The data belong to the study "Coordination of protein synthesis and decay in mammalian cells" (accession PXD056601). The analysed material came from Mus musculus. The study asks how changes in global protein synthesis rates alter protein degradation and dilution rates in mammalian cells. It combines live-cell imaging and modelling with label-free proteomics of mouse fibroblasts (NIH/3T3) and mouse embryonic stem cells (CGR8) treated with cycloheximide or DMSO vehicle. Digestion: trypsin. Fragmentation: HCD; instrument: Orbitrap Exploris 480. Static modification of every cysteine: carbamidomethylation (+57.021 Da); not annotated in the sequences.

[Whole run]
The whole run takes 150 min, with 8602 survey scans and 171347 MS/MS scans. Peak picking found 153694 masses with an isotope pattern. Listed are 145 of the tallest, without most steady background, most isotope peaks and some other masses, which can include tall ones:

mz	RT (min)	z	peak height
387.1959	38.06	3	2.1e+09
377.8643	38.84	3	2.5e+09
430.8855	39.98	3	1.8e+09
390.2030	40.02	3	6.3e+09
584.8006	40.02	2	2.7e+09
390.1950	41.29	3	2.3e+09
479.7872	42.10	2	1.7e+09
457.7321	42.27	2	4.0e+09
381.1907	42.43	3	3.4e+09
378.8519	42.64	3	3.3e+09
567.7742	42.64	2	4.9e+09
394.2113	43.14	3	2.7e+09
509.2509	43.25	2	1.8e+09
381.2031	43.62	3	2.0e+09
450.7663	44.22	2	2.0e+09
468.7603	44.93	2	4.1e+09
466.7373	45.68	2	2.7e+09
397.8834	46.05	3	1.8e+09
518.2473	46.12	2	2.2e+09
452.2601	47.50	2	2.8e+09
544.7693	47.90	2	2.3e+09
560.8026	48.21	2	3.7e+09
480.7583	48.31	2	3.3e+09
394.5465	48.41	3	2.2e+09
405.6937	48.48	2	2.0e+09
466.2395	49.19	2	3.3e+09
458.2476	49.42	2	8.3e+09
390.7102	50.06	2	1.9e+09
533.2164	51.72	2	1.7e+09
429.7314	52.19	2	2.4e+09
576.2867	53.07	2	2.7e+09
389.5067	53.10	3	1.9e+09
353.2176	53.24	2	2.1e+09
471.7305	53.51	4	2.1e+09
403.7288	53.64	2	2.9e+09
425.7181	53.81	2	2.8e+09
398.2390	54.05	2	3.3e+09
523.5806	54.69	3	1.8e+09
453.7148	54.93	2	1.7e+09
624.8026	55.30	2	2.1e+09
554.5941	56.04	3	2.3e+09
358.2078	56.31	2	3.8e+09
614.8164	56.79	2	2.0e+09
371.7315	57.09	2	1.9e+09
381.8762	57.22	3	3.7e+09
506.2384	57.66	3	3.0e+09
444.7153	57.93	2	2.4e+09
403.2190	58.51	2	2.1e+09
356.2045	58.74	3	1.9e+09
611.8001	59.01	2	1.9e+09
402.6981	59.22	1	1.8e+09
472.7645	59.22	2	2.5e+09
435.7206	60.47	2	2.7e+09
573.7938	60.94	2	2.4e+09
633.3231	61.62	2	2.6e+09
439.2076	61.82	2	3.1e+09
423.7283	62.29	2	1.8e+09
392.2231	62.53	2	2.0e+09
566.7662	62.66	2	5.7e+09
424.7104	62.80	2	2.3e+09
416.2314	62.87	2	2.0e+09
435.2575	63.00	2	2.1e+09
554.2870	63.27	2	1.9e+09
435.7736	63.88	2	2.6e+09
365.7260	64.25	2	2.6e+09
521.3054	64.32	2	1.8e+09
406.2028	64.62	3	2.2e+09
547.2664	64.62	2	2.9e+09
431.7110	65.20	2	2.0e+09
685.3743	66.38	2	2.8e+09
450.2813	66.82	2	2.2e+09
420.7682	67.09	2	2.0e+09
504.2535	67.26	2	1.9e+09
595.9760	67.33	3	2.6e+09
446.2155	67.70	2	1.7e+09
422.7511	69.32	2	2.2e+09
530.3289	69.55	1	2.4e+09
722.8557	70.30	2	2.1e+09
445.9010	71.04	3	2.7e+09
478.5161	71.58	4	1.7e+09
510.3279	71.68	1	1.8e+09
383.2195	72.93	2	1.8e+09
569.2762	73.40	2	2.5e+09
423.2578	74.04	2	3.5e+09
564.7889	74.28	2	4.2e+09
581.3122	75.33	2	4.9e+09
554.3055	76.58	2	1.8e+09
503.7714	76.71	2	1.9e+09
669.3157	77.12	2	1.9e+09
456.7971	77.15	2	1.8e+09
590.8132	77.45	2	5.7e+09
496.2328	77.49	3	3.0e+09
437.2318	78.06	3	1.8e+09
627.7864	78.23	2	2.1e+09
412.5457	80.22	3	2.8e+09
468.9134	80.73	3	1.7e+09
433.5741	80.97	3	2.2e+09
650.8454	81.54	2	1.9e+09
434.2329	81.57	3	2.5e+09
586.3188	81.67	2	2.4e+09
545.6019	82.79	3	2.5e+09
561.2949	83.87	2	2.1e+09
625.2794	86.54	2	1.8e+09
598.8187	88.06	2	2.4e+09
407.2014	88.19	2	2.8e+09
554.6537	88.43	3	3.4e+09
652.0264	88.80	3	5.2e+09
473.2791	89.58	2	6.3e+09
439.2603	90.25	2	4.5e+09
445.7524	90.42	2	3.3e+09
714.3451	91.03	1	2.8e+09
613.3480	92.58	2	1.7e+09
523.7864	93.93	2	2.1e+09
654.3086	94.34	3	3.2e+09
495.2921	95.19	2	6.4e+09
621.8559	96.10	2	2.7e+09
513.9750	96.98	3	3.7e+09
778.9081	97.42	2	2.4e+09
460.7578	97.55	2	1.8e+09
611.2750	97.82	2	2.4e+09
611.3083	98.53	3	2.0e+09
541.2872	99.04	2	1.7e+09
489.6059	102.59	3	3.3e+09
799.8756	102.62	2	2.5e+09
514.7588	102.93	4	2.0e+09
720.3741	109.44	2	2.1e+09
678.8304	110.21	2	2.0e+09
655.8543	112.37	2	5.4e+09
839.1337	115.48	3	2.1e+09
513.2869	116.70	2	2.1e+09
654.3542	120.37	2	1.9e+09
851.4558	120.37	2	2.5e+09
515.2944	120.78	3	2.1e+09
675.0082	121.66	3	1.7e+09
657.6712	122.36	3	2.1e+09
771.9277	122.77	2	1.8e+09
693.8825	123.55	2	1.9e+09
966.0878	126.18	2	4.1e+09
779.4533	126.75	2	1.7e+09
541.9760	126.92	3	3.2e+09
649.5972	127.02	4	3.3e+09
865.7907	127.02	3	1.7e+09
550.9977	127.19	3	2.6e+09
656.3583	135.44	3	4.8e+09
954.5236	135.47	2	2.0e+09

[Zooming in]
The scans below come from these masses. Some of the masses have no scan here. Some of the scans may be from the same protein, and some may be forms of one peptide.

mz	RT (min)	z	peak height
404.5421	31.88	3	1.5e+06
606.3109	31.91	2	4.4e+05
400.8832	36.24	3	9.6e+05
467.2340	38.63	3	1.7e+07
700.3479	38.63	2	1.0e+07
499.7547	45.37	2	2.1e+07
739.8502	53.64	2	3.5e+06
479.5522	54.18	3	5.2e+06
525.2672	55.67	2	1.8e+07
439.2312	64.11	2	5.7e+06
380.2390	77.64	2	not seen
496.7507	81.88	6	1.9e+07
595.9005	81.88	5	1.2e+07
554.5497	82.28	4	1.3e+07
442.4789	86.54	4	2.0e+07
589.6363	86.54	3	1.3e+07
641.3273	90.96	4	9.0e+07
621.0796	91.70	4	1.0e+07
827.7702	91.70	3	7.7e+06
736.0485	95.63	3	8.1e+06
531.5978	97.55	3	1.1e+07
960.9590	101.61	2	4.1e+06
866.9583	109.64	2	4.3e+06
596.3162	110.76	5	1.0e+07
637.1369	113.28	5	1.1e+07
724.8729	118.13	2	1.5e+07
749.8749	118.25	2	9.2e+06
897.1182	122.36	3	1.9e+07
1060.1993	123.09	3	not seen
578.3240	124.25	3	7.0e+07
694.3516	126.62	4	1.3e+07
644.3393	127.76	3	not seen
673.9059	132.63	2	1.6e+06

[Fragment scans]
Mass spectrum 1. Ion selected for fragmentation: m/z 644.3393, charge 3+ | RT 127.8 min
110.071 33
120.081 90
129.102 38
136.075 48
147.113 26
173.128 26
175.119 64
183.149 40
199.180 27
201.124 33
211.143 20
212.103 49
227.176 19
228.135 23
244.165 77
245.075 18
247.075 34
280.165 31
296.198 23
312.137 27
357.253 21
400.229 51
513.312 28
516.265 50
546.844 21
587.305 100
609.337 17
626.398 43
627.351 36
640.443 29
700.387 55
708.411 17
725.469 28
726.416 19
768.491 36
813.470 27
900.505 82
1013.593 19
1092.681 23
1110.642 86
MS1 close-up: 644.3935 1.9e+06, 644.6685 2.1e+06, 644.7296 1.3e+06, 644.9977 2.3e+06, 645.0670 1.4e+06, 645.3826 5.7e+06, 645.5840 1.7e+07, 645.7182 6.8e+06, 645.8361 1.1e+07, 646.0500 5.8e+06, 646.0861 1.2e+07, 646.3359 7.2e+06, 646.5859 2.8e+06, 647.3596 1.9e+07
What it could be: {"MDEQGFLPISLIAGFHR": "very likely"}
Protein: La ribonucleoprotein 1B (Larp1b, F6U5V1)
Ion assignments: y5+ = 587.305, immonium F = 120.081, y10+ = 1110.642, y8+ = 900.505, y1+ = 175.119, y6+ = 700.387, y4+ = 516.265, LP-CO internal = 183.149, b2+ = 247.075, IS internal = 201.124, immonium H = 110.071, LI-CO internal = 199.180, y7+ = 813.470, IS-CO internal = 173.128, LP internal = 211.143, y9+ = 1013.593, LI internal = 227.176, DE internal = 245.075

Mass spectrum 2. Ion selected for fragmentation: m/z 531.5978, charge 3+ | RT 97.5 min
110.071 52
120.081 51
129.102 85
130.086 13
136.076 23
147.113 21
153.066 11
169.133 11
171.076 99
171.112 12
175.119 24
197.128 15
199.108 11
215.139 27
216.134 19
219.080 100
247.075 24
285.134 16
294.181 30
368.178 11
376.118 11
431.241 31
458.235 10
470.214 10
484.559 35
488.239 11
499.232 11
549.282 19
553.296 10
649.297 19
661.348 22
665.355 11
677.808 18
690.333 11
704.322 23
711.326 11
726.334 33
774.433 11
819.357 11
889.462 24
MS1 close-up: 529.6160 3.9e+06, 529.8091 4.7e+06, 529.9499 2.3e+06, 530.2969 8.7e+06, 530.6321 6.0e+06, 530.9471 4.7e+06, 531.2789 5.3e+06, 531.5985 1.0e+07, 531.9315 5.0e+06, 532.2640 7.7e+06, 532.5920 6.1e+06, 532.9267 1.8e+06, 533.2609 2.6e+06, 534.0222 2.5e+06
What it could be: {"DMELSKDIMVHFK": "near certain"}
Protein: Cullin-4A (Cul4a, Q3TCH7)
Ion assignments: a2+ = 219.080, y1-H2O+ = 129.102, immonium H = 110.071, immonium F = 120.081, y3+ = 431.241, y2+ = 294.181, y7+ = 889.462, b2+ = 247.075, b6+ = 704.322, y5+ = 661.348, y1+ = 147.113, SK internal = 216.134, HF internal = 285.134, y1-NH3+ = 130.086, MVH internal = 368.178, y6+ = 774.433, b7+ = 819.357, b3+ = 376.118

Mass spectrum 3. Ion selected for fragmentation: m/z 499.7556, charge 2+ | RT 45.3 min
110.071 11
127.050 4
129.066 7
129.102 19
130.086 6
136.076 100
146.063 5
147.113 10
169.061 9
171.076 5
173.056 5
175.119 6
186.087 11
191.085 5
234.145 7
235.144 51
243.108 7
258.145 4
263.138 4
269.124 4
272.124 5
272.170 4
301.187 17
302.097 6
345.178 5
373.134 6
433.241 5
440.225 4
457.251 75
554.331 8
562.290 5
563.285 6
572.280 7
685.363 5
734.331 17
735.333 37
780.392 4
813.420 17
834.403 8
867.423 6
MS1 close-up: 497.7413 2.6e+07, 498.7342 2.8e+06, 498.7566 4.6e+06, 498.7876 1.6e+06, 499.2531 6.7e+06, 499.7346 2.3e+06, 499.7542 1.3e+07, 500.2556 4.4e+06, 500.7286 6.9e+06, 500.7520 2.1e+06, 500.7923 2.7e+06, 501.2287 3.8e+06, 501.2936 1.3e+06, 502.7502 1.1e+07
What it could be: {"GQGALDPGGAR": "near certain"}
Protein: Chromobox protein homolog 8 (Cbx8, Q9QXV1)
Ion assignments: y5+ = 457.251, y9+ = 813.420, b2+ = 186.087, b2-NH3+ = 169.061, y6+ = 572.280, b3+ = 243.108, y1+ = 175.119, y7+ = 685.363, y5-NH3+ = 440.225

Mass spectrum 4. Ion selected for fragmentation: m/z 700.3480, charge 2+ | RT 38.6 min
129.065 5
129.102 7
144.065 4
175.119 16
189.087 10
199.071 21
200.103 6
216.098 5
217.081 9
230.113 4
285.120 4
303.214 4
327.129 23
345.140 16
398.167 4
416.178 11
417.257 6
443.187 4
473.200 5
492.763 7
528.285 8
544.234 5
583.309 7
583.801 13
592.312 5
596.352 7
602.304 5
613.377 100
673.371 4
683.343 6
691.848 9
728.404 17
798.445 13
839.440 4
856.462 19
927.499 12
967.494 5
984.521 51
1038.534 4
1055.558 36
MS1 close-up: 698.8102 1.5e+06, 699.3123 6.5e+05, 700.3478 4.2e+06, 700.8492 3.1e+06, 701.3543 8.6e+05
What it could be: {"DTQAGAQDPVNKR": "near certain"}
Protein: DENN domain-containing protein 4C (Dennd4c, A6H8H2)
Ion assignments: y5+ = 613.377, y9+ = 984.521, y10+ = 1055.558, b3-H2O+ = 327.129, b2-H2O+ = 199.071, y7+ = 856.462, y6+ = 728.404, b3+ = 345.140, y1+ = 175.119, y11-NH3++ = 583.801, y8+ = 927.499, b4+ = 416.178, a2+ = 189.087, b2+ = 217.081, y10++ = 528.285, y9++ = 492.763, y11-H2O++ = 583.309, y5-NH3+ = 596.352, QA internal = 200.103, y3+ = 417.257, b5+ = 473.200, b6+ = 544.234, y9-NH3+ = 967.494, y11++ = 592.312, AG internal = 129.065, TQ internal = 230.113, y2+ = 303.214, y10-NH3+ = 1038.534, b4-H2O+ = 398.167, y7-NH3+ = 839.440

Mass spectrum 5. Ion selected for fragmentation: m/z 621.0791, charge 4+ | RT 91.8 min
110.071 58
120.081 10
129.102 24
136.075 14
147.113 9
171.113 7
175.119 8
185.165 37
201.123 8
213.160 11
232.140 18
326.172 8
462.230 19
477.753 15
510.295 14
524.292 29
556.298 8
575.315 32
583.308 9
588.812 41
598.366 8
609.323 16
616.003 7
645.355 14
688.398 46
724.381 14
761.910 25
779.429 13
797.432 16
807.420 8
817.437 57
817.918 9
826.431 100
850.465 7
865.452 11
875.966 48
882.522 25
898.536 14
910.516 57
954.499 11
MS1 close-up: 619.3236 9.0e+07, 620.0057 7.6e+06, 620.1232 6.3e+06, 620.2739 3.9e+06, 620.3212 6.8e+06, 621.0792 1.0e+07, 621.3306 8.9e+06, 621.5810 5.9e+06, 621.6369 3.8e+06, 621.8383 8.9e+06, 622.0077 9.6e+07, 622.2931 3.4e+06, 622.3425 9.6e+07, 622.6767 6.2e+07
What it could be: {"KEPLDPSQRPLGEPSAGLGEYLK": "very likely"}
Protein: Chromobox protein homolog 8 (Cbx8, Q9QXV1)
Ion assignments: y1-H2O+ = 129.102, y5+ = 609.323, b13++ = 724.381, immonium Y = 136.075, y7+ = 779.429, b5+ = 583.308, y1+ = 147.113, b15-H2O++ = 807.420, y8+ = 850.465

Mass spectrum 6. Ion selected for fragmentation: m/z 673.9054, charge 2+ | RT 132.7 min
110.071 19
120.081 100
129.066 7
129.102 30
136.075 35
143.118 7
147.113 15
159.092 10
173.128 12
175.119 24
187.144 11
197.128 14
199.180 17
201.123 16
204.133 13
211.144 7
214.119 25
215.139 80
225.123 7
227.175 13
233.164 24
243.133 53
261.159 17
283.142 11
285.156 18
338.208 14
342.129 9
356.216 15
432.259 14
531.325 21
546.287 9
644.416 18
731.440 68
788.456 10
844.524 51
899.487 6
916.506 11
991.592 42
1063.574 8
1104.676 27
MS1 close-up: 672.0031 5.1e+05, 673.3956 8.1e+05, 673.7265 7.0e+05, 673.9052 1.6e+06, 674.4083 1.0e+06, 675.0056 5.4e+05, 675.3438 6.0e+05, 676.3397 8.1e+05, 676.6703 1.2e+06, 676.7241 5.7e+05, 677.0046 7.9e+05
What it could be: {"EILFLSLVSLGR": "near certain"}
Protein: DENN domain-containing protein 4C (Dennd4c, A6H8H2)
Ion assignments: immonium F = 120.081, a2+ = 215.139, y7+ = 731.440, b2+ = 243.133, y8+ = 844.524, y9+ = 991.592, y10+ = 1104.676, y1+ = 175.119, LF-CO internal = 233.164, y5+ = 531.325, IL-CO internal = 199.180, LF internal = 261.159, LS internal = 201.123, b3+ = 356.216, y4+ = 432.259, b3-H2O+ = 338.208, IL internal = 227.175, LS-CO internal = 173.128, b2-H2O+ = 225.123

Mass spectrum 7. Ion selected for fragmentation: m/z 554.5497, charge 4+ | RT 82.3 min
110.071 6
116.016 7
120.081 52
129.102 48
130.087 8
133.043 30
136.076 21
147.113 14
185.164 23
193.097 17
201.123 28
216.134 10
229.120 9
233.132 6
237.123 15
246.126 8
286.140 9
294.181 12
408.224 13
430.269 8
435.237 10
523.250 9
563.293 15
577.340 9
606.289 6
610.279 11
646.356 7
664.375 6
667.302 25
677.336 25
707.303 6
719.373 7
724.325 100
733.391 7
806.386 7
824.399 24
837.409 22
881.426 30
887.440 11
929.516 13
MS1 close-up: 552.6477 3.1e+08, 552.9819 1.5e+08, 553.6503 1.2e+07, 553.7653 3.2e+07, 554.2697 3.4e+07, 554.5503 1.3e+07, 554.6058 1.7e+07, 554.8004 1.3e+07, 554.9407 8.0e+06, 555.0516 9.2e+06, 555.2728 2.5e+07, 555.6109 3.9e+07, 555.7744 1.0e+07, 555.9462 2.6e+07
What it could be: {"VITYLDHSTQKPLIACVEK": "toss-up"}
Protein: Cullin-4A (Cul4a, Q3TCH7), if the peptide is right
Ion assignments: y1-H2O+ = 129.102, immonium C(cam) = 133.043, a2+ = 185.164, immonium Y = 136.076, y1+ = 147.113, y7-NH3++ = 408.224, y8+ = 929.516, y1-NH3+ = 130.087, y6+ = 719.373, immonium H = 110.071, y5+ = 606.289
Probable second peptide in the scan: SKLTFSCLGGSDNFK (3+), giving b2+ = 216.134, y2+ = 294.181, b4+ = 430.269, y4+ = 523.250, y5+ = 610.279, y6+ = 667.302, y7+ = 724.325, b7+ = 824.399, y8+ = 837.409

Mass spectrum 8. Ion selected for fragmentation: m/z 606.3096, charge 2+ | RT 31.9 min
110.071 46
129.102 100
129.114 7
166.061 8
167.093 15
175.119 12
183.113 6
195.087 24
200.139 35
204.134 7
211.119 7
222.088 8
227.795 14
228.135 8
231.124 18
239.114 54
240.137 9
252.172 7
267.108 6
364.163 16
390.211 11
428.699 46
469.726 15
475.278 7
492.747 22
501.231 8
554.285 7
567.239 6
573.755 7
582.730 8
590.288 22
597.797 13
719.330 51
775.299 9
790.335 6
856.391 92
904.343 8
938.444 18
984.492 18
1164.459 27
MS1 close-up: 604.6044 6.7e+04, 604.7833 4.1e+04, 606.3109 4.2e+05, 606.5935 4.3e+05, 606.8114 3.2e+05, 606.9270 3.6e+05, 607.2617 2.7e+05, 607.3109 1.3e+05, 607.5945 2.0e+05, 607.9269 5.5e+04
What it could be: {"NLKHEAESQR": "near certain"}
Protein: USP6 N-terminal-like protein (Usp6nl, Q80XC3)
Ion assignments: y7+ = 856.391, y6+ = 719.330, y7++ = 428.699, immonium H = 110.071, a2+ = 200.139, y8++ = 492.747, y5+ = 590.288, y8+ = 984.492, p-NH3++ = 597.797, y1+ = 175.119, y3+ = 390.211, b2+ = 228.135, immonium R = 129.114, b4-H2O+ = 475.278, HE internal = 267.108
Probable second peptide in the scan: THTGEKPYECNHCGK (3+), giving y2+ = 204.134, b2+ = 239.114, y3+ = 364.163, y6+ = 775.299, y7+ = 904.343, y9+ = 1164.459

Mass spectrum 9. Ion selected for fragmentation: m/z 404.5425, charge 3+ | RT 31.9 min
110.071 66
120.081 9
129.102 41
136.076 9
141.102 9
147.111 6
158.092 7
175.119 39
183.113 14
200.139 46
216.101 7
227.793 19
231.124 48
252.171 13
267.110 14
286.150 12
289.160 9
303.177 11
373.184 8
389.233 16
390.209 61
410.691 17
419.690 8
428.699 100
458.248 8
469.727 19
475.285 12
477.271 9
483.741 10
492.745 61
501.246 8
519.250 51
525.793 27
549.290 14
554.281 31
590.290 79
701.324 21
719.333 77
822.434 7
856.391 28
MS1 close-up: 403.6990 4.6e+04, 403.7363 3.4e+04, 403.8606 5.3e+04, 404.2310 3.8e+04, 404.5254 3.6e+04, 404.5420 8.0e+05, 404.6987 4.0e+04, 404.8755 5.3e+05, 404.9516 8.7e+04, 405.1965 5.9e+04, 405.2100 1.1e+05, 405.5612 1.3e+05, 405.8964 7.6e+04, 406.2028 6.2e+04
Same neutral mass as scan 8, in a different charge state and at about the same time. The peaks in common include scan 8's y1+, y3+, y5+, y6+, y7+, y7++ and y8++.
What it could be: {"NLKHEAESQR": "near certain"}
Protein: USP6 N-terminal-like protein (Usp6nl, Q80XC3)
Ion assignments: y7++ = 428.699, y5+ = 590.290, y6+ = 719.333, immonium H = 110.071, y3+ = 390.209, y8++ = 492.745, y4+ = 519.250, a2+ = 200.139, y1+ = 175.119, y7+ = 856.391, y6-H2O+ = 701.324, HE internal = 267.110, y9++ = 549.290, y2-NH3+ = 286.150, y2+ = 303.177, y8-H2O++ = 483.741, y4-H2O+ = 501.246, y7-H2O++ = 419.690, y3-NH3+ = 373.184, y1-NH3+ = 158.092

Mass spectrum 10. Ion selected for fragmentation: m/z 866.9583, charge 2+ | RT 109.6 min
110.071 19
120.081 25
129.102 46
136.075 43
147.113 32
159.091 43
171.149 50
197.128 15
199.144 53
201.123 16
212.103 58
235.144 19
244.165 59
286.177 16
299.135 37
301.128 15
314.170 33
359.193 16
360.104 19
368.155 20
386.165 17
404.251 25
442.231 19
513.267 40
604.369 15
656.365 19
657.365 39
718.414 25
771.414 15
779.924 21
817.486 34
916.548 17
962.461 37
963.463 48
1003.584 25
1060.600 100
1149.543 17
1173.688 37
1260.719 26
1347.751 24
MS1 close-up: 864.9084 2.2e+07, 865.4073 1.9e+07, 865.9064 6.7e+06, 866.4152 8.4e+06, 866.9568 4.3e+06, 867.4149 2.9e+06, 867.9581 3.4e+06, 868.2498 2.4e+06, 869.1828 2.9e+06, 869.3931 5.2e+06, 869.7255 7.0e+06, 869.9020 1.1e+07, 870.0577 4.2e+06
What it could be: {"SSPNSSLGSVVNSLSGLK": "near certain"}
Protein: DENN domain-containing protein 4C (Dennd4c, A6H8H2)
Ion assignments: y11+ = 1060.600, y1-H2O+ = 129.102, SPN internal = 299.135, y12+ = 1173.688, y8+ = 817.486, y1+ = 147.113, y13+ = 1260.719, y10+ = 1003.584, y7+ = 718.414, y4+ = 404.251, y14+ = 1347.751, y16++ = 779.924, b4-H2O+ = 368.155, b4+ = 386.165, y9+ = 916.548, SVV internal = 286.177, y6+ = 604.369, y16-NH3++ = 771.414

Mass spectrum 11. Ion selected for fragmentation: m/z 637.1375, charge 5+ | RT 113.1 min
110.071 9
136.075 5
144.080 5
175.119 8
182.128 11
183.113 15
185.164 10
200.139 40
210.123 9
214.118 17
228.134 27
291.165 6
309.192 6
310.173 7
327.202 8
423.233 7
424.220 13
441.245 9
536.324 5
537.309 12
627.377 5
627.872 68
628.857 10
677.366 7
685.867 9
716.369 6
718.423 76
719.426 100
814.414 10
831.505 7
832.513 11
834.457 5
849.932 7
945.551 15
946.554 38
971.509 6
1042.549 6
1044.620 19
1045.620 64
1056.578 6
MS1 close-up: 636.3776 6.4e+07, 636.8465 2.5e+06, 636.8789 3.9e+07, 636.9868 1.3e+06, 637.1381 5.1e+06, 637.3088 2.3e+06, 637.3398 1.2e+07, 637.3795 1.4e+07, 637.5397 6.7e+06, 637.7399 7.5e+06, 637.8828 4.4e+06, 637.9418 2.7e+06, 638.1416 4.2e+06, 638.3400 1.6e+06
What it could be: {"VLGLLHEELHGPGSMGALNTLAHTEVTLSGK": "very likely"}
Protein: Elongator complex protein 5 (Elp5, Q99L85)
Ion assignments: b16++ = 814.414, a2+ = 185.164, immonium H = 110.071, y13++ = 685.867, b17++ = 849.932, y7-NH3+ = 716.369, y10+ = 1042.549, y9+ = 971.509, y3+ = 291.165, y8+ = 834.457
Probable second peptide in the scan: QVVNIPSFIVR (2+), giving y1+ = 175.119, b2+ = 228.134, b3+ = 327.202, b4+ = 441.245, y6+ = 718.423, y7+ = 831.505, y8+ = 945.551, y9+ = 1044.620

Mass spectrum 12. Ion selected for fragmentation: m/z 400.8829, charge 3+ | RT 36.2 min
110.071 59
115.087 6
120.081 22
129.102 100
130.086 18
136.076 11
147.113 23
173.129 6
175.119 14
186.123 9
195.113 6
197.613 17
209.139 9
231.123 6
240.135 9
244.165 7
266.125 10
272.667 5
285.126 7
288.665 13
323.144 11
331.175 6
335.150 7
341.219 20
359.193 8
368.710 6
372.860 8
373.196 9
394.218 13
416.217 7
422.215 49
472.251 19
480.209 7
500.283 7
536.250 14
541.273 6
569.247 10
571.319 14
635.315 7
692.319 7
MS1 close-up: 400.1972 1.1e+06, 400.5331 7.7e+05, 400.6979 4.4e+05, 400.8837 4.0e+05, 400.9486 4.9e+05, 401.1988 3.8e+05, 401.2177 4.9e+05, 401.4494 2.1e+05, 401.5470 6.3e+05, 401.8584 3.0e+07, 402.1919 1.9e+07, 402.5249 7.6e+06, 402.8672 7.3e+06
What it could be: {"KHPEPSPSPPK": "likely", "AVNSTRETPPK via the M+1 peak": "long shot"}
Protein: USP6 N-terminal-like protein (Usp6nl, Q80XC3), if the peptide is right
Ion assignments, assuming the first: y1-H2O+ = 129.102, immonium H = 110.071, y1+ = 147.113, y3+ = 341.219, y1-NH3+ = 130.086, y2+ = 244.165

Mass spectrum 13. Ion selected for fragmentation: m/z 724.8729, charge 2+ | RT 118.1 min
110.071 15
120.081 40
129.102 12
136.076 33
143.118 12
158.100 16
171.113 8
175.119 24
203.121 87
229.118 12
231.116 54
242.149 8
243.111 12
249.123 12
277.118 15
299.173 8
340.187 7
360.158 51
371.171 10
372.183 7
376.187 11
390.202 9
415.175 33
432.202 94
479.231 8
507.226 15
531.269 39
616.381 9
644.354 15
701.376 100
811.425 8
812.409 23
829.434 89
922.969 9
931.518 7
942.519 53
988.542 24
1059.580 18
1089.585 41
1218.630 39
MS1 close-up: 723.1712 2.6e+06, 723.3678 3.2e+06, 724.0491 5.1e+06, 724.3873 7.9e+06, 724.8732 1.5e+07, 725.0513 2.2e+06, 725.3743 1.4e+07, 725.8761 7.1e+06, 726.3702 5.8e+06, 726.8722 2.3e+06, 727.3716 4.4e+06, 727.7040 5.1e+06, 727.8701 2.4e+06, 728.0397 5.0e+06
What it could be: {"MVEFLQGIVPCR": "near certain"}
Protein: 60S ribosomal export protein NMD3 (Nmd3, Q99L48)
Ion assignments: y6+ = 701.376, y3+ = 432.202, y7+ = 829.434, a2+ = 203.121, b2+ = 231.116, y8+ = 942.519, b3+ = 360.158, y9+ = 1089.585, immonium F = 120.081, y10+ = 1218.630, y4+ = 531.269, y3-NH3+ = 415.175, y1+ = 175.119, y7-NH3+ = 812.409, b4+ = 507.226, y5+ = 644.354, EF internal = 277.118, VE internal = 229.118, EF-CO internal = 249.123, GI-CO internal = 143.118, VEF internal = 376.187, EFL internal = 390.202, GI internal = 171.113, LQG internal = 299.173, a4+ = 479.231, LQ internal = 242.149

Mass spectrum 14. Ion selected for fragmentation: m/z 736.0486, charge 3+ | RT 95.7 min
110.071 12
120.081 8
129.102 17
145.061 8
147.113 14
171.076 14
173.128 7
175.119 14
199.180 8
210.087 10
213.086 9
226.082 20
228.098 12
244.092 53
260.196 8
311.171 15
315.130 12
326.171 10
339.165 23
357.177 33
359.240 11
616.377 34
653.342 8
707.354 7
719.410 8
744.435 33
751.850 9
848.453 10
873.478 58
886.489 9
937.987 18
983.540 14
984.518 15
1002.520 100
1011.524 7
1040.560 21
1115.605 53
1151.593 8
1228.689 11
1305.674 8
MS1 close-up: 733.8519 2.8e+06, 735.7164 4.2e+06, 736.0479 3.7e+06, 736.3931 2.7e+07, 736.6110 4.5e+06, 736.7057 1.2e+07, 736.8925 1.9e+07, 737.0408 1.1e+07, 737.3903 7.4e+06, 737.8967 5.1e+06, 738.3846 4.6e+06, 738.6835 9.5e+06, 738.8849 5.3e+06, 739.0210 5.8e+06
What it could be: no peptide assigned
Several fragments fit a peptide of similar m/z: ENLLEEQGSIALR (2+), giving y1+ = 175.119, b2+ = 244.092, b3+ = 357.177, y3+ = 359.240, y6+ = 616.377, y7+ = 744.435, y8+ = 873.478, y9+ = 1002.520, y10+ = 1115.605, y11+ = 1228.689

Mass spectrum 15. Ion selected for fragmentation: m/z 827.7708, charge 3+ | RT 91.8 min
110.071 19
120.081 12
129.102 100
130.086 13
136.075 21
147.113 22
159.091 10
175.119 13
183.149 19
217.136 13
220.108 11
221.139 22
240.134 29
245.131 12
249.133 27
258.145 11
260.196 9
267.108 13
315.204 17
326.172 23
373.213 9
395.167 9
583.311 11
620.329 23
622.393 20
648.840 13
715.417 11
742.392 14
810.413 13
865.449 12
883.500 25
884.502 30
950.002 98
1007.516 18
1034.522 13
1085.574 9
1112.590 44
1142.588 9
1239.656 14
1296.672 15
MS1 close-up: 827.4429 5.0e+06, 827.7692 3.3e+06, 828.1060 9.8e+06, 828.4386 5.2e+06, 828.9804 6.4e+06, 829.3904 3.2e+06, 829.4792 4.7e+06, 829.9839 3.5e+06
What it could be: {"KEPLDPSQRPLGEPSAGLGEYLK": "toss-up"}
Protein: Chromobox protein homolog 8 (Cbx8, Q9QXV1), if the peptide is right
Ion assignments: y1-H2O+ = 129.102, y18++ = 950.002, y21++ = 1112.590, b2-H2O+ = 240.134, PLD internal = 326.172, y1+ = 147.113, immonium Y = 136.075, y19++ = 1007.516, b9-NH3+ = 1034.522, y1-NH3+ = 130.086, b5+ = 583.311, b2+ = 258.145, y2+ = 260.196

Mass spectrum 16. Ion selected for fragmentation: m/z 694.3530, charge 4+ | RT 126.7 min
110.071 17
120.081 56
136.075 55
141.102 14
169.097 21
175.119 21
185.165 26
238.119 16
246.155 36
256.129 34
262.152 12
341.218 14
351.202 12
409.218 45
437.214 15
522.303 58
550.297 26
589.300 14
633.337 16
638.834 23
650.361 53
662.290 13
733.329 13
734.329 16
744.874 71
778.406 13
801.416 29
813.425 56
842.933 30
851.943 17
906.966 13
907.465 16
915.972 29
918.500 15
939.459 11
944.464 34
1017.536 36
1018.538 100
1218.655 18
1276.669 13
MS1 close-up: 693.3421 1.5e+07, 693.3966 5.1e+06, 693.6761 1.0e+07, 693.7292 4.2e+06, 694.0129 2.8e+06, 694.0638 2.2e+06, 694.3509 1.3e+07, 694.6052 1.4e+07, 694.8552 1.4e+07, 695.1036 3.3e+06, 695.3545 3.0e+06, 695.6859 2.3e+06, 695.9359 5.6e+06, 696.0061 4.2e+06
What it could be: {"GLEHLLDENRVPDLTQMYQLFSR": "near certain"}
Protein: Cullin-4A (Cul4a, Q3TCH7)
Ion assignments: b13++ = 744.874, y4+ = 522.303, y6+ = 813.425, immonium F = 120.081, immonium Y = 136.075, y5+ = 650.361, y3+ = 409.218, y7+ = 944.464, b15-H2O++ = 842.933, b14++ = 801.416, b16++ = 915.972, b5+ = 550.297, b11++ = 638.834, y1+ = 175.119, b15++ = 851.943, immonium H = 110.071, b16-H2O++ isotope = 907.465, y5-NH3+ = 633.337, b4+ = 437.214, b10++ = 589.300, b11+ = 1276.669, b16-H2O++ = 906.966, b7+ = 778.406, y2+ = 262.152

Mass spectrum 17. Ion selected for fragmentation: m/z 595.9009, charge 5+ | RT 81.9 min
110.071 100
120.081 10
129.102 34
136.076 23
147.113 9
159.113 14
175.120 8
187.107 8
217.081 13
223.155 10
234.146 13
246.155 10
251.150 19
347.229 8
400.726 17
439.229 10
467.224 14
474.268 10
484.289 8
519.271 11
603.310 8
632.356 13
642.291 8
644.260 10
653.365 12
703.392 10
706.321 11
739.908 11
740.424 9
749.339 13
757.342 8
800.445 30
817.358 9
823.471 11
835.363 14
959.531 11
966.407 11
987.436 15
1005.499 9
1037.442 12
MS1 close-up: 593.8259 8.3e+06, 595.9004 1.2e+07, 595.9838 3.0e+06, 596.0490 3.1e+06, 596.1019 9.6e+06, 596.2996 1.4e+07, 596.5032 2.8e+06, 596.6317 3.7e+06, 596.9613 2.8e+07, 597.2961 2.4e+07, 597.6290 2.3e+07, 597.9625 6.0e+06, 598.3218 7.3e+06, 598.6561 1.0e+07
What it could be: {"SELHPDHHTTQVDPTAHLTFNLHLSK": "very likely"}
Protein: Elongator complex protein 5 (Elp5, Q99L85)
Ion assignments: immonium H = 110.071, y1-H2O+ = 129.102, b4+ = 467.224, b13++ = 749.339, y2+ = 234.146, b2+ = 217.081, y8+ = 959.531, y13++ = 739.908, a4+ = 439.229, immonium F = 120.081, y1+ = 147.113, y3+ = 347.229, b11++ = 642.291, y4+ = 484.289
Probable second peptide in the scan: AGDREDITEPAICALR (3+), giving y1+ = 175.120, y4+ = 519.271, y5+ = 632.356, b6+ = 644.260, y6+ = 703.392, b7+ = 757.342, y7+ = 800.445, b9+ = 987.436

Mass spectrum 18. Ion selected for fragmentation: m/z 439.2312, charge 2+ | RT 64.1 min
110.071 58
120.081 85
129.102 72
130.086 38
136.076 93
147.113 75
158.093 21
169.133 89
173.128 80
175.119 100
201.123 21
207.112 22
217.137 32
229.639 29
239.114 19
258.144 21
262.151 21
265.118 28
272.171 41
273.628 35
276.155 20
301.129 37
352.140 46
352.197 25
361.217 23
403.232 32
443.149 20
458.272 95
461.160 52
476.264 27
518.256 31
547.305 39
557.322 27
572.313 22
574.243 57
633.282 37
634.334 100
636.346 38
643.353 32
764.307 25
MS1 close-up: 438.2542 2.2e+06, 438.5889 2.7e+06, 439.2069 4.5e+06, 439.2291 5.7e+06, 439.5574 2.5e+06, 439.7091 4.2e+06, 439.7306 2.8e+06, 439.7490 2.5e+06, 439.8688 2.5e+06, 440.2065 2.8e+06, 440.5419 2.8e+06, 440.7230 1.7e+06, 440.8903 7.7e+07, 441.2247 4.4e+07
What it could be: {"GSVSALMGR": "near certain"}
Protein: Cullin-4A (Cul4a, Q3TCH7)
Ion assignments: y1+ = 175.119, y6+ = 634.334, y5+ = 547.305, y4+ = 476.264, y1-NH3+ = 158.093
Probable second peptide in the scan: HYCIVANPVSR (3+), giving y2+ = 262.151, b2+ = 301.129, y3+ = 361.217, y4+ = 458.272, b3+ = 461.160, y5+ = 572.313, b4+ = 574.243, y6+ = 643.353

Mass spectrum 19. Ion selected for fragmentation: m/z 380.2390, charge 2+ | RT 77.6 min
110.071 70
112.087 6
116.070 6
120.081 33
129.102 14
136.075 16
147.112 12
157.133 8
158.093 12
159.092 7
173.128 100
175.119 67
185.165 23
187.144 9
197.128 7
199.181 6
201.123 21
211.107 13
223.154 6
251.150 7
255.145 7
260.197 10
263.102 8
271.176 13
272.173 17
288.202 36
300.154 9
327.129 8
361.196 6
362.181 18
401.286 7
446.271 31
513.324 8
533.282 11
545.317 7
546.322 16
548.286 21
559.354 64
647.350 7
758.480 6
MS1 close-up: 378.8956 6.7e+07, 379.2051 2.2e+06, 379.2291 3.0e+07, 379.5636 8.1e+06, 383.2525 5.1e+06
What it could be: {"SLLGTLR": "toss-up"}
Protein: DENN domain-containing protein 4C (Dennd4c, A6H8H2) (or a close relative), if the peptide is right
Ion assignments: a2+ = 173.128, y1+ = 175.119, y5+ = 559.354, y2+ = 288.202, y4+ = 446.271, b2+ = 201.123, y2-NH3+ = 271.176, y1-NH3+ = 158.093, immonium R-NH3 = 112.087

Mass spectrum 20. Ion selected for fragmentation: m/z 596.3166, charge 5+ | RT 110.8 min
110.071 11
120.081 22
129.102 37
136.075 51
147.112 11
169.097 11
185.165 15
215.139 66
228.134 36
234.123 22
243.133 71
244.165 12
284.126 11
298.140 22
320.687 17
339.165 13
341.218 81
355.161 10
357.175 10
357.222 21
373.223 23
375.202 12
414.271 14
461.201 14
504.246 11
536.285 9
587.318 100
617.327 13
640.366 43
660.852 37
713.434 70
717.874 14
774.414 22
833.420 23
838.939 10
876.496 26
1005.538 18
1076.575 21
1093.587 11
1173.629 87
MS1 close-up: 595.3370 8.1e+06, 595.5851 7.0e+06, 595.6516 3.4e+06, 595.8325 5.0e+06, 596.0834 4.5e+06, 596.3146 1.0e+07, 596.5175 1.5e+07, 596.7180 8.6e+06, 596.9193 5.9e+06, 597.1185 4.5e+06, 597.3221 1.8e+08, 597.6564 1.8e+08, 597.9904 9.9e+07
What it could be: {"LVYHDLFRDPLNWSKPGEAVPEGPLK": "toss-up"}
Protein: Elongator complex protein 5 (Elp5, Q99L85), if the peptide is right
Ion assignments: immonium Y = 136.075, y6+ = 640.366, y1-H2O+ = 129.102, immonium F = 120.081, y6++ = 320.687, a2+ = 185.165, y4+ = 414.271, immonium H = 110.071, y11+ = 1093.587, y1+ = 147.112

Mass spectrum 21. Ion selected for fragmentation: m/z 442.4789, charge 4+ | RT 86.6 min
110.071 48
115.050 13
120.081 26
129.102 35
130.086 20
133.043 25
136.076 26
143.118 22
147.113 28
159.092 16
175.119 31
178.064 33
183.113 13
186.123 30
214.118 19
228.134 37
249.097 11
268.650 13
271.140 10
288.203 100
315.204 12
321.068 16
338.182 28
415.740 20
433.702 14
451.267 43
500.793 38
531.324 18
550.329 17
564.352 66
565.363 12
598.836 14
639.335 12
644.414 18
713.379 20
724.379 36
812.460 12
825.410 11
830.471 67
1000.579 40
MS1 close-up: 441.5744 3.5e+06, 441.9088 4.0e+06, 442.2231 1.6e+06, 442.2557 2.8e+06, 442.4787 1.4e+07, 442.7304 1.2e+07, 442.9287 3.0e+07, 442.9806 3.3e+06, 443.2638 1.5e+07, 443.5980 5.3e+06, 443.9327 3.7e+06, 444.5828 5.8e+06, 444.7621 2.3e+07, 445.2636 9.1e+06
What it could be: {"GGQHALLQHWSEYIK": "very likely"}
Protein: Cullin-4A (Cul4a, Q3TCH7)
Ion assignments: immonium H = 110.071, y1-H2O+ = 129.102, y1+ = 147.113, immonium Y = 136.076, y1-NH3+ = 130.086, immonium W = 159.092, b2+ = 115.050, y5+ = 639.335, y6+ = 825.410
Probable second peptide in the scan: INVGIGEIKDIR (3+), giving y1+ = 175.119, b2+ = 228.134, y2+ = 288.203, y4+ = 531.324, y5+ = 644.414, y7+ = 830.471, y9+ = 1000.579

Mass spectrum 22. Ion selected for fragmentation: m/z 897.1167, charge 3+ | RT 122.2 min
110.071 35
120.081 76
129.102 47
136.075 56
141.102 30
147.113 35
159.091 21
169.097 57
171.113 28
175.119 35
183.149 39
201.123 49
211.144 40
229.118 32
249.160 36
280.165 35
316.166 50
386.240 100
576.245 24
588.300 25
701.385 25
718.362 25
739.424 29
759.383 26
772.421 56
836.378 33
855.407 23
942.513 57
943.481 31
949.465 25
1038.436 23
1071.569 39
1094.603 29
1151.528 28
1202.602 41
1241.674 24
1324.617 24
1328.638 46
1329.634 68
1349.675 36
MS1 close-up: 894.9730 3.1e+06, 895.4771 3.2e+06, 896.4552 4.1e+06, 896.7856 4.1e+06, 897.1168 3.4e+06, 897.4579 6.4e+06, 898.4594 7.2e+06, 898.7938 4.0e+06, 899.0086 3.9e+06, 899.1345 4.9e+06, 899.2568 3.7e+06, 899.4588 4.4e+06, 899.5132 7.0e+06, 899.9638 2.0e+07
What it could be: {"AIEREDVETGLDPLSLLATECVEK via the M+2 peak": "toss-up"}
Protein: DENN domain-containing protein 4C (Dennd4c, A6H8H2), if the peptide is right
Ion assignments: b12+ isotope = 1329.634, y1-H2O+ = 129.102, b12+ = 1328.638, y1+ = 147.113, y7+ = 836.378, y8+ = 949.465

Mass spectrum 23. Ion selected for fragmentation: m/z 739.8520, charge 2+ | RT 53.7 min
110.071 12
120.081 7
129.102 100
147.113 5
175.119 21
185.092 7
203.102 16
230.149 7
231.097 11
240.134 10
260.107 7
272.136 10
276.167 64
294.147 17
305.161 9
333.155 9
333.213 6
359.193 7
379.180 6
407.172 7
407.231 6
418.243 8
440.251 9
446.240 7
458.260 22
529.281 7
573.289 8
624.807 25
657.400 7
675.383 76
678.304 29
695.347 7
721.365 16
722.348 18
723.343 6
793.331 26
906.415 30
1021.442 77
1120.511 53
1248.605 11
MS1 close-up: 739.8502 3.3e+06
What it could be: {"TEKVDLDSAEDTR": "near certain"}
Protein: DENN domain-containing protein 4C (Dennd4c, A6H8H2)
Ion assignments: y9+ = 1021.442, y2+ = 276.167, y10+ = 1120.511, y8+ = 906.415, y6+ = 678.304, y7+ = 793.331, y11++ = 624.807, b4+ = 458.260, y1+ = 175.119, a2+ = 203.102, y11+ = 1248.605, b2+ = 231.097, b4-H2O+ = 440.251, b5+ = 573.289, b3+ = 359.193

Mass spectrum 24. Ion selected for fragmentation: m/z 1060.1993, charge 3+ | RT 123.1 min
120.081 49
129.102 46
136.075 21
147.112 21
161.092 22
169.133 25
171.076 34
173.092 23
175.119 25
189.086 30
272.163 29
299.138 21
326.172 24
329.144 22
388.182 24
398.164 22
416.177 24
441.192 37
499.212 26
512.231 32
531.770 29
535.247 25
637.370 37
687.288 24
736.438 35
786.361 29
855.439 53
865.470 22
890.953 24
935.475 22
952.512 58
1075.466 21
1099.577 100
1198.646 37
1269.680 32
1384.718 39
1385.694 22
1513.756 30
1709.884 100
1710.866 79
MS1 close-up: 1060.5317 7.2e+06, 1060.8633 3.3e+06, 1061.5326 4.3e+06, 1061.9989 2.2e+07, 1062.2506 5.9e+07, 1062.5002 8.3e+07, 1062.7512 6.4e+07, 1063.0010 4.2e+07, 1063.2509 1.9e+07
What it could be: {"TSTGSTSTVLFSTQAPVEDAVFSEVTNFKK": "very likely"}
Protein: DENN domain-containing protein 4C (Dennd4c, A6H8H2)
Ion assignments: y15+ = 1709.884, y9+ = 1099.577, y8+ = 952.512, y15++ = 855.439, immonium F = 120.081, y1-H2O+ = 129.102, y12+ = 1384.718, y5+ = 637.370, y10+ = 1198.646, y6+ = 736.438, b2-H2O+ = 171.076, PVEDA internal = 512.231, y11+ = 1269.680, y13+ = 1513.756, b2+ = 189.086, PVE internal = 326.172, STQA internal = 388.182, b5-H2O+ = 416.177, y16++ = 890.953, b10+ = 935.475, b4-H2O+ = 329.144, a2+ = 161.092, y7+ = 865.470, y1+ = 147.112

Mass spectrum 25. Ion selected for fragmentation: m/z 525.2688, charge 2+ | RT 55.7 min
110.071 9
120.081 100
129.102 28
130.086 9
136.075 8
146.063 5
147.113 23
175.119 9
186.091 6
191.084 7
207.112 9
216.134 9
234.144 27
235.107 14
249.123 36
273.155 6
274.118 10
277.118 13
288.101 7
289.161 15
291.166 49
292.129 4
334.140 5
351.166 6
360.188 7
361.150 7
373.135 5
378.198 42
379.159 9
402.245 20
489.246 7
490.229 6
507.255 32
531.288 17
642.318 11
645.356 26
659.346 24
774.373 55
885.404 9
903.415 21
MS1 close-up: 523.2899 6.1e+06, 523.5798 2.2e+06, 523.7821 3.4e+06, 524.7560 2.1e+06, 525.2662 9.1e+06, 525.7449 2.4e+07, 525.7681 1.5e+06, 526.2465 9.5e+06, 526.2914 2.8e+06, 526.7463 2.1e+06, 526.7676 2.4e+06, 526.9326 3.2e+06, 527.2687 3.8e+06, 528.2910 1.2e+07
What it could be: {"MSSVPNSLSK": "very likely"}
Protein: DENN domain-containing protein 4C (Dennd4c, A6H8H2)
Ion assignments: y1-H2O+ = 129.102, y2+ = 234.144, y6+ = 645.356, y1+ = 147.113, b9+ = 903.415, y5-NH3+ = 531.288, y2-H2O+ = 216.134, y1-NH3+ = 130.086, b9-H2O+ = 885.404, b3-H2O+ = 288.101, a2+ = 191.084
Probable second peptide in the scan: FEDQELGGR (2+), giving y1+ = 175.119, b2+ = 277.118, y3+ = 289.161, y4+ = 402.245, y6+ = 659.346, y7+ = 774.373

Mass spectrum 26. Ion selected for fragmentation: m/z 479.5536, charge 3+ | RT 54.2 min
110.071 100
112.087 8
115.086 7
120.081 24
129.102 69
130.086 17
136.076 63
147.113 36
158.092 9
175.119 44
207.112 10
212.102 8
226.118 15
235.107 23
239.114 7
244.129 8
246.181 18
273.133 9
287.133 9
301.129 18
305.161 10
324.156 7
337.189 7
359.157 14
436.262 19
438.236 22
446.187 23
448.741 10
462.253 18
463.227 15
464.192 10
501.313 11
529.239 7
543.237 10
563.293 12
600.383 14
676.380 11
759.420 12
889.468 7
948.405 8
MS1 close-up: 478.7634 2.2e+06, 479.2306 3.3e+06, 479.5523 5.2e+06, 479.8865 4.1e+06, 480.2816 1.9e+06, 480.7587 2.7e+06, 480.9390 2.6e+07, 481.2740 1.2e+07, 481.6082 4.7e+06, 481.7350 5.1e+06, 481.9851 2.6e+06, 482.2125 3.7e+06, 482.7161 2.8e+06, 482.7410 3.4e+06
What it could be: {"DKDSPNQYHYVA": "very likely"}
Protein: Cullin-4A (Cul4a, Q3TCH7)
Ion assignments: immonium H = 110.071, immonium Y = 136.076, b4+ = 446.187, b2-H2O+ = 226.118, b3+ = 359.157, b5+ = 543.237, YHY internal = 464.192, b8+ = 948.405, b2+ = 244.129

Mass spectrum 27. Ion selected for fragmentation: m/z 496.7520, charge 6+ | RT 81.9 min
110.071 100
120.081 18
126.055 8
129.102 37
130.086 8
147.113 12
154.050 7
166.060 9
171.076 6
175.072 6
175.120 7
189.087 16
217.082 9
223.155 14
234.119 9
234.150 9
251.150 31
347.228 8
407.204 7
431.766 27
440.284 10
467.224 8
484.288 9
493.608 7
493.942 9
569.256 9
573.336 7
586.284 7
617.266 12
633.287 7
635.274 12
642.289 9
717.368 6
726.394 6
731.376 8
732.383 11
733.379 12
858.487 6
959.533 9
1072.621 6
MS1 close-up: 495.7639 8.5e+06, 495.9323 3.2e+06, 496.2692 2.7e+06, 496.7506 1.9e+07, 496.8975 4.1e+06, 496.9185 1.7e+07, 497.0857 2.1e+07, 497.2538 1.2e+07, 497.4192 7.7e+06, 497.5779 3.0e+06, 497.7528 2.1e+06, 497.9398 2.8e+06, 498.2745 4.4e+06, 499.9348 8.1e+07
The same neutral mass as scan 17, in a different charge state and at about the same time. The peaks in common include that scan's b2+, b4+, b11++, y1+, y3+, y4+ and y8+.
What it could be: {"SELHPDHHTTQVDPTAHLTFNLHLSK": "very likely"}
Protein: Elongator complex protein 5 (Elp5, Q99L85)
Ion assignments: immonium H = 110.071, y1-H2O+ = 129.102, LH internal = 251.150, immonium F = 120.081, a2+ = 189.087, LH-CO internal = 223.155, y1+ = 147.113, y8+ = 959.533, b2+ = 217.082, y4+ = 484.288, y13+++ isotope = 493.942, b4++ = 234.119, b11++ = 642.289, b10-H2O++ = 569.256, y3+ = 347.228, b4+ = 467.224, y1-NH3+ = 130.086, y13+++ = 493.608, b11-H2O++ = 633.287, PTAH internal = 407.204, y7+ = 858.487, y9+ = 1072.621

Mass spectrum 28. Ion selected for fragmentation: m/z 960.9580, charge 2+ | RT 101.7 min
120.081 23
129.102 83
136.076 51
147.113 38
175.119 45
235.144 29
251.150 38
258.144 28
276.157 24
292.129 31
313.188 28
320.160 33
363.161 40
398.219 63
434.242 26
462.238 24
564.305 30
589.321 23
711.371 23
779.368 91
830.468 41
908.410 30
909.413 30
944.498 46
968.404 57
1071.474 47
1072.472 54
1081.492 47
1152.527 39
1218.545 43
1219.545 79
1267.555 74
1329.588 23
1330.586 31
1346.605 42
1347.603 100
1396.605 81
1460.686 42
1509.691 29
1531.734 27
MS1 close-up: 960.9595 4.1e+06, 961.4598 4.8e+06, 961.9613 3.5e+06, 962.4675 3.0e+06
What it could be: {"VYGAAIQFYEPYSQER": "near certain"}
Protein: DENN domain-containing protein 4C (Dennd4c, A6H8H2)
Ion assignments: y6+ = 779.368, y8+ isotope = 1072.472, immonium Y = 136.076, y8+ = 1071.474, y1+ = 175.119, y9+ = 1218.545, y10+ = 1346.605, b3+ = 320.160, YGA internal = 292.129, y7+ isotope = 909.413, y7+ = 908.410, a2+ = 235.144, AIQ internal = 313.188, a5+ = 434.242, b5+ = 462.238, immonium F = 120.081

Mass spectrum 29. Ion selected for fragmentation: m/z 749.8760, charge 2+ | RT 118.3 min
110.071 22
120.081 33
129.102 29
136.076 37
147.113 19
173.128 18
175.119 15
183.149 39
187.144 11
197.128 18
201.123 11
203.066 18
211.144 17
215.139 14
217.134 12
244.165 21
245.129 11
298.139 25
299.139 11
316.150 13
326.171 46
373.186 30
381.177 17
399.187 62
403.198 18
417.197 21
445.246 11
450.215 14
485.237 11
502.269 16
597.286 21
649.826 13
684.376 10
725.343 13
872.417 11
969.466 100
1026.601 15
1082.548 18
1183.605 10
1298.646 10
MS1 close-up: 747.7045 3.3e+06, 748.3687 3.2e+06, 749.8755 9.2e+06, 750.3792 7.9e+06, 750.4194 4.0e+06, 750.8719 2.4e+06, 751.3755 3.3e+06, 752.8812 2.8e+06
What it could be: {"DSLTLPFQFSSEK": "near certain"}
Protein: Elongator complex protein 5 (Elp5, Q99L85)
Ion assignments: y8+ = 969.466, b4-H2O+ = 399.187, LP-CO internal = 183.149, immonium F = 120.081, PFQ internal = 373.186, y1-H2O+ = 129.102, b3-H2O+ = 298.139, b4+ = 417.197, y5+ = 597.286, y1+ = 147.113, b2+ = 203.066, SL-CO internal = 173.128, LT-H2O internal = 197.128, y9+ = 1082.548, LP internal = 211.144, y4+ = 450.215, LT internal = 215.139, y6+ = 725.343, b3+ = 316.150, PF-CO internal = 217.134, y7+ = 872.417, SL internal = 201.123, LT-CO internal = 187.144, y8++ = 485.237, PF internal = 245.129, y10+ = 1183.605

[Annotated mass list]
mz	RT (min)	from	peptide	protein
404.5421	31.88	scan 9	NLKHEAESQR	Usp6nl
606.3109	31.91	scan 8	NLKHEAESQR	Usp6nl
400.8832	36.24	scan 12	KHPEPSPSPPK (uncertain)	Usp6nl, if the peptide is right
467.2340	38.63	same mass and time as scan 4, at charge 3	DTQAGAQDPVNKR	Dennd4c
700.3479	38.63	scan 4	DTQAGAQDPVNKR	Dennd4c
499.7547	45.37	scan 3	GQGALDPGGAR	Cbx8
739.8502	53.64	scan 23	TEKVDLDSAEDTR	Dennd4c
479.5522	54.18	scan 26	DKDSPNQYHYVA	Cul4a
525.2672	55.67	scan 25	MSSVPNSLSK	Dennd4c
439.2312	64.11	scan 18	GSVSALMGR	Cul4a
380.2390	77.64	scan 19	SLLGTLR (uncertain)	Dennd4c (or a close relative), if the peptide is right
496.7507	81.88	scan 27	SELHPDHHTTQVDPTAHLTFNLHLSK	Elp5
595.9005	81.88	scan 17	SELHPDHHTTQVDPTAHLTFNLHLSK	Elp5
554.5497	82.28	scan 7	VITYLDHSTQKPLIACVEK (uncertain)	Cul4a, if the peptide is right
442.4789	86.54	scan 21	GGQHALLQHWSEYIK	Cul4a
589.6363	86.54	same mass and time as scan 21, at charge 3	GGQHALLQHWSEYIK	Cul4a
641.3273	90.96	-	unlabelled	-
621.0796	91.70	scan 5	KEPLDPSQRPLGEPSAGLGEYLK	Cbx8
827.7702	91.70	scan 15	KEPLDPSQRPLGEPSAGLGEYLK (uncertain)	Cbx8, if the peptide is right
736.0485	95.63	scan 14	unlabelled	-
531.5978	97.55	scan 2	DMELSKDIMVHFK	Cul4a
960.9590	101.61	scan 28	VYGAAIQFYEPYSQER	Dennd4c
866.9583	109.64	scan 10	SSPNSSLGSVVNSLSGLK	Dennd4c
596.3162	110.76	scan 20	LVYHDLFRDPLNWSKPGEAVPEGPLK (uncertain)	Elp5, if the peptide is right
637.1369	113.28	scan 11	VLGLLHEELHGPGSMGALNTLAHTEVTLSGK	Elp5
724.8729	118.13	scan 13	MVEFLQGIVPCR	Nmd3
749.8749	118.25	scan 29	DSLTLPFQFSSEK	Elp5
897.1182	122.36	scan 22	AIEREDVETGLDPLSLLATECVEK via the M+2 peak (uncertain)	Dennd4c, if the peptide is right
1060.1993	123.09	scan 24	TSTGSTSTVLFSTQAPVEDAVFSEVTNFKK	Dennd4c
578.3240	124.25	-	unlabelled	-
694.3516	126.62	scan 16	GLEHLLDENRVPDLTQMYQLFSR	Cul4a
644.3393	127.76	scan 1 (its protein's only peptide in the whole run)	MDEQGFLPISLIAGFHR	Larp1b (rests on one peptide)
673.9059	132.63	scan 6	EILFLSLVSLGR	Dennd4c

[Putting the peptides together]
- Scans 2, 16, 18, 21 and 26: 5 peptides of Cullin-4A (Cul4a, Q3TCH7). These scans cover residues 9-17, 306-328, 331-345, 497-509 and 748-759 of its 759 residues. Scan 7 may belong here too.
- Scans 3 and 5: 2 peptides of Chromobox protein homolog 8 (Cbx8, Q9QXV1). These scans cover residues 178-200 and 269-279 of its 362 residues. Scan 15 may belong here too.
- Scans 4, 6, 10, 23, 24, 25 and 28: 7 peptides of DENN domain-containing protein 4C (Dennd4c, A6H8H2). These scans cover residues 267-282, 660-672, 996-1025, 1167-1179, 1328-1345, 1618-1627 and 1845-1856 of its 1906 residues. Scans 19 and 22 may belong here too.
- Scans 11, 17, 27 and 29: 3 peptides of Elongator complex protein 5 (Elp5, Q99L85). These scans cover residues 147-177, 219-244 and 251-263 of its 300 residues. Scan 20 may belong here too.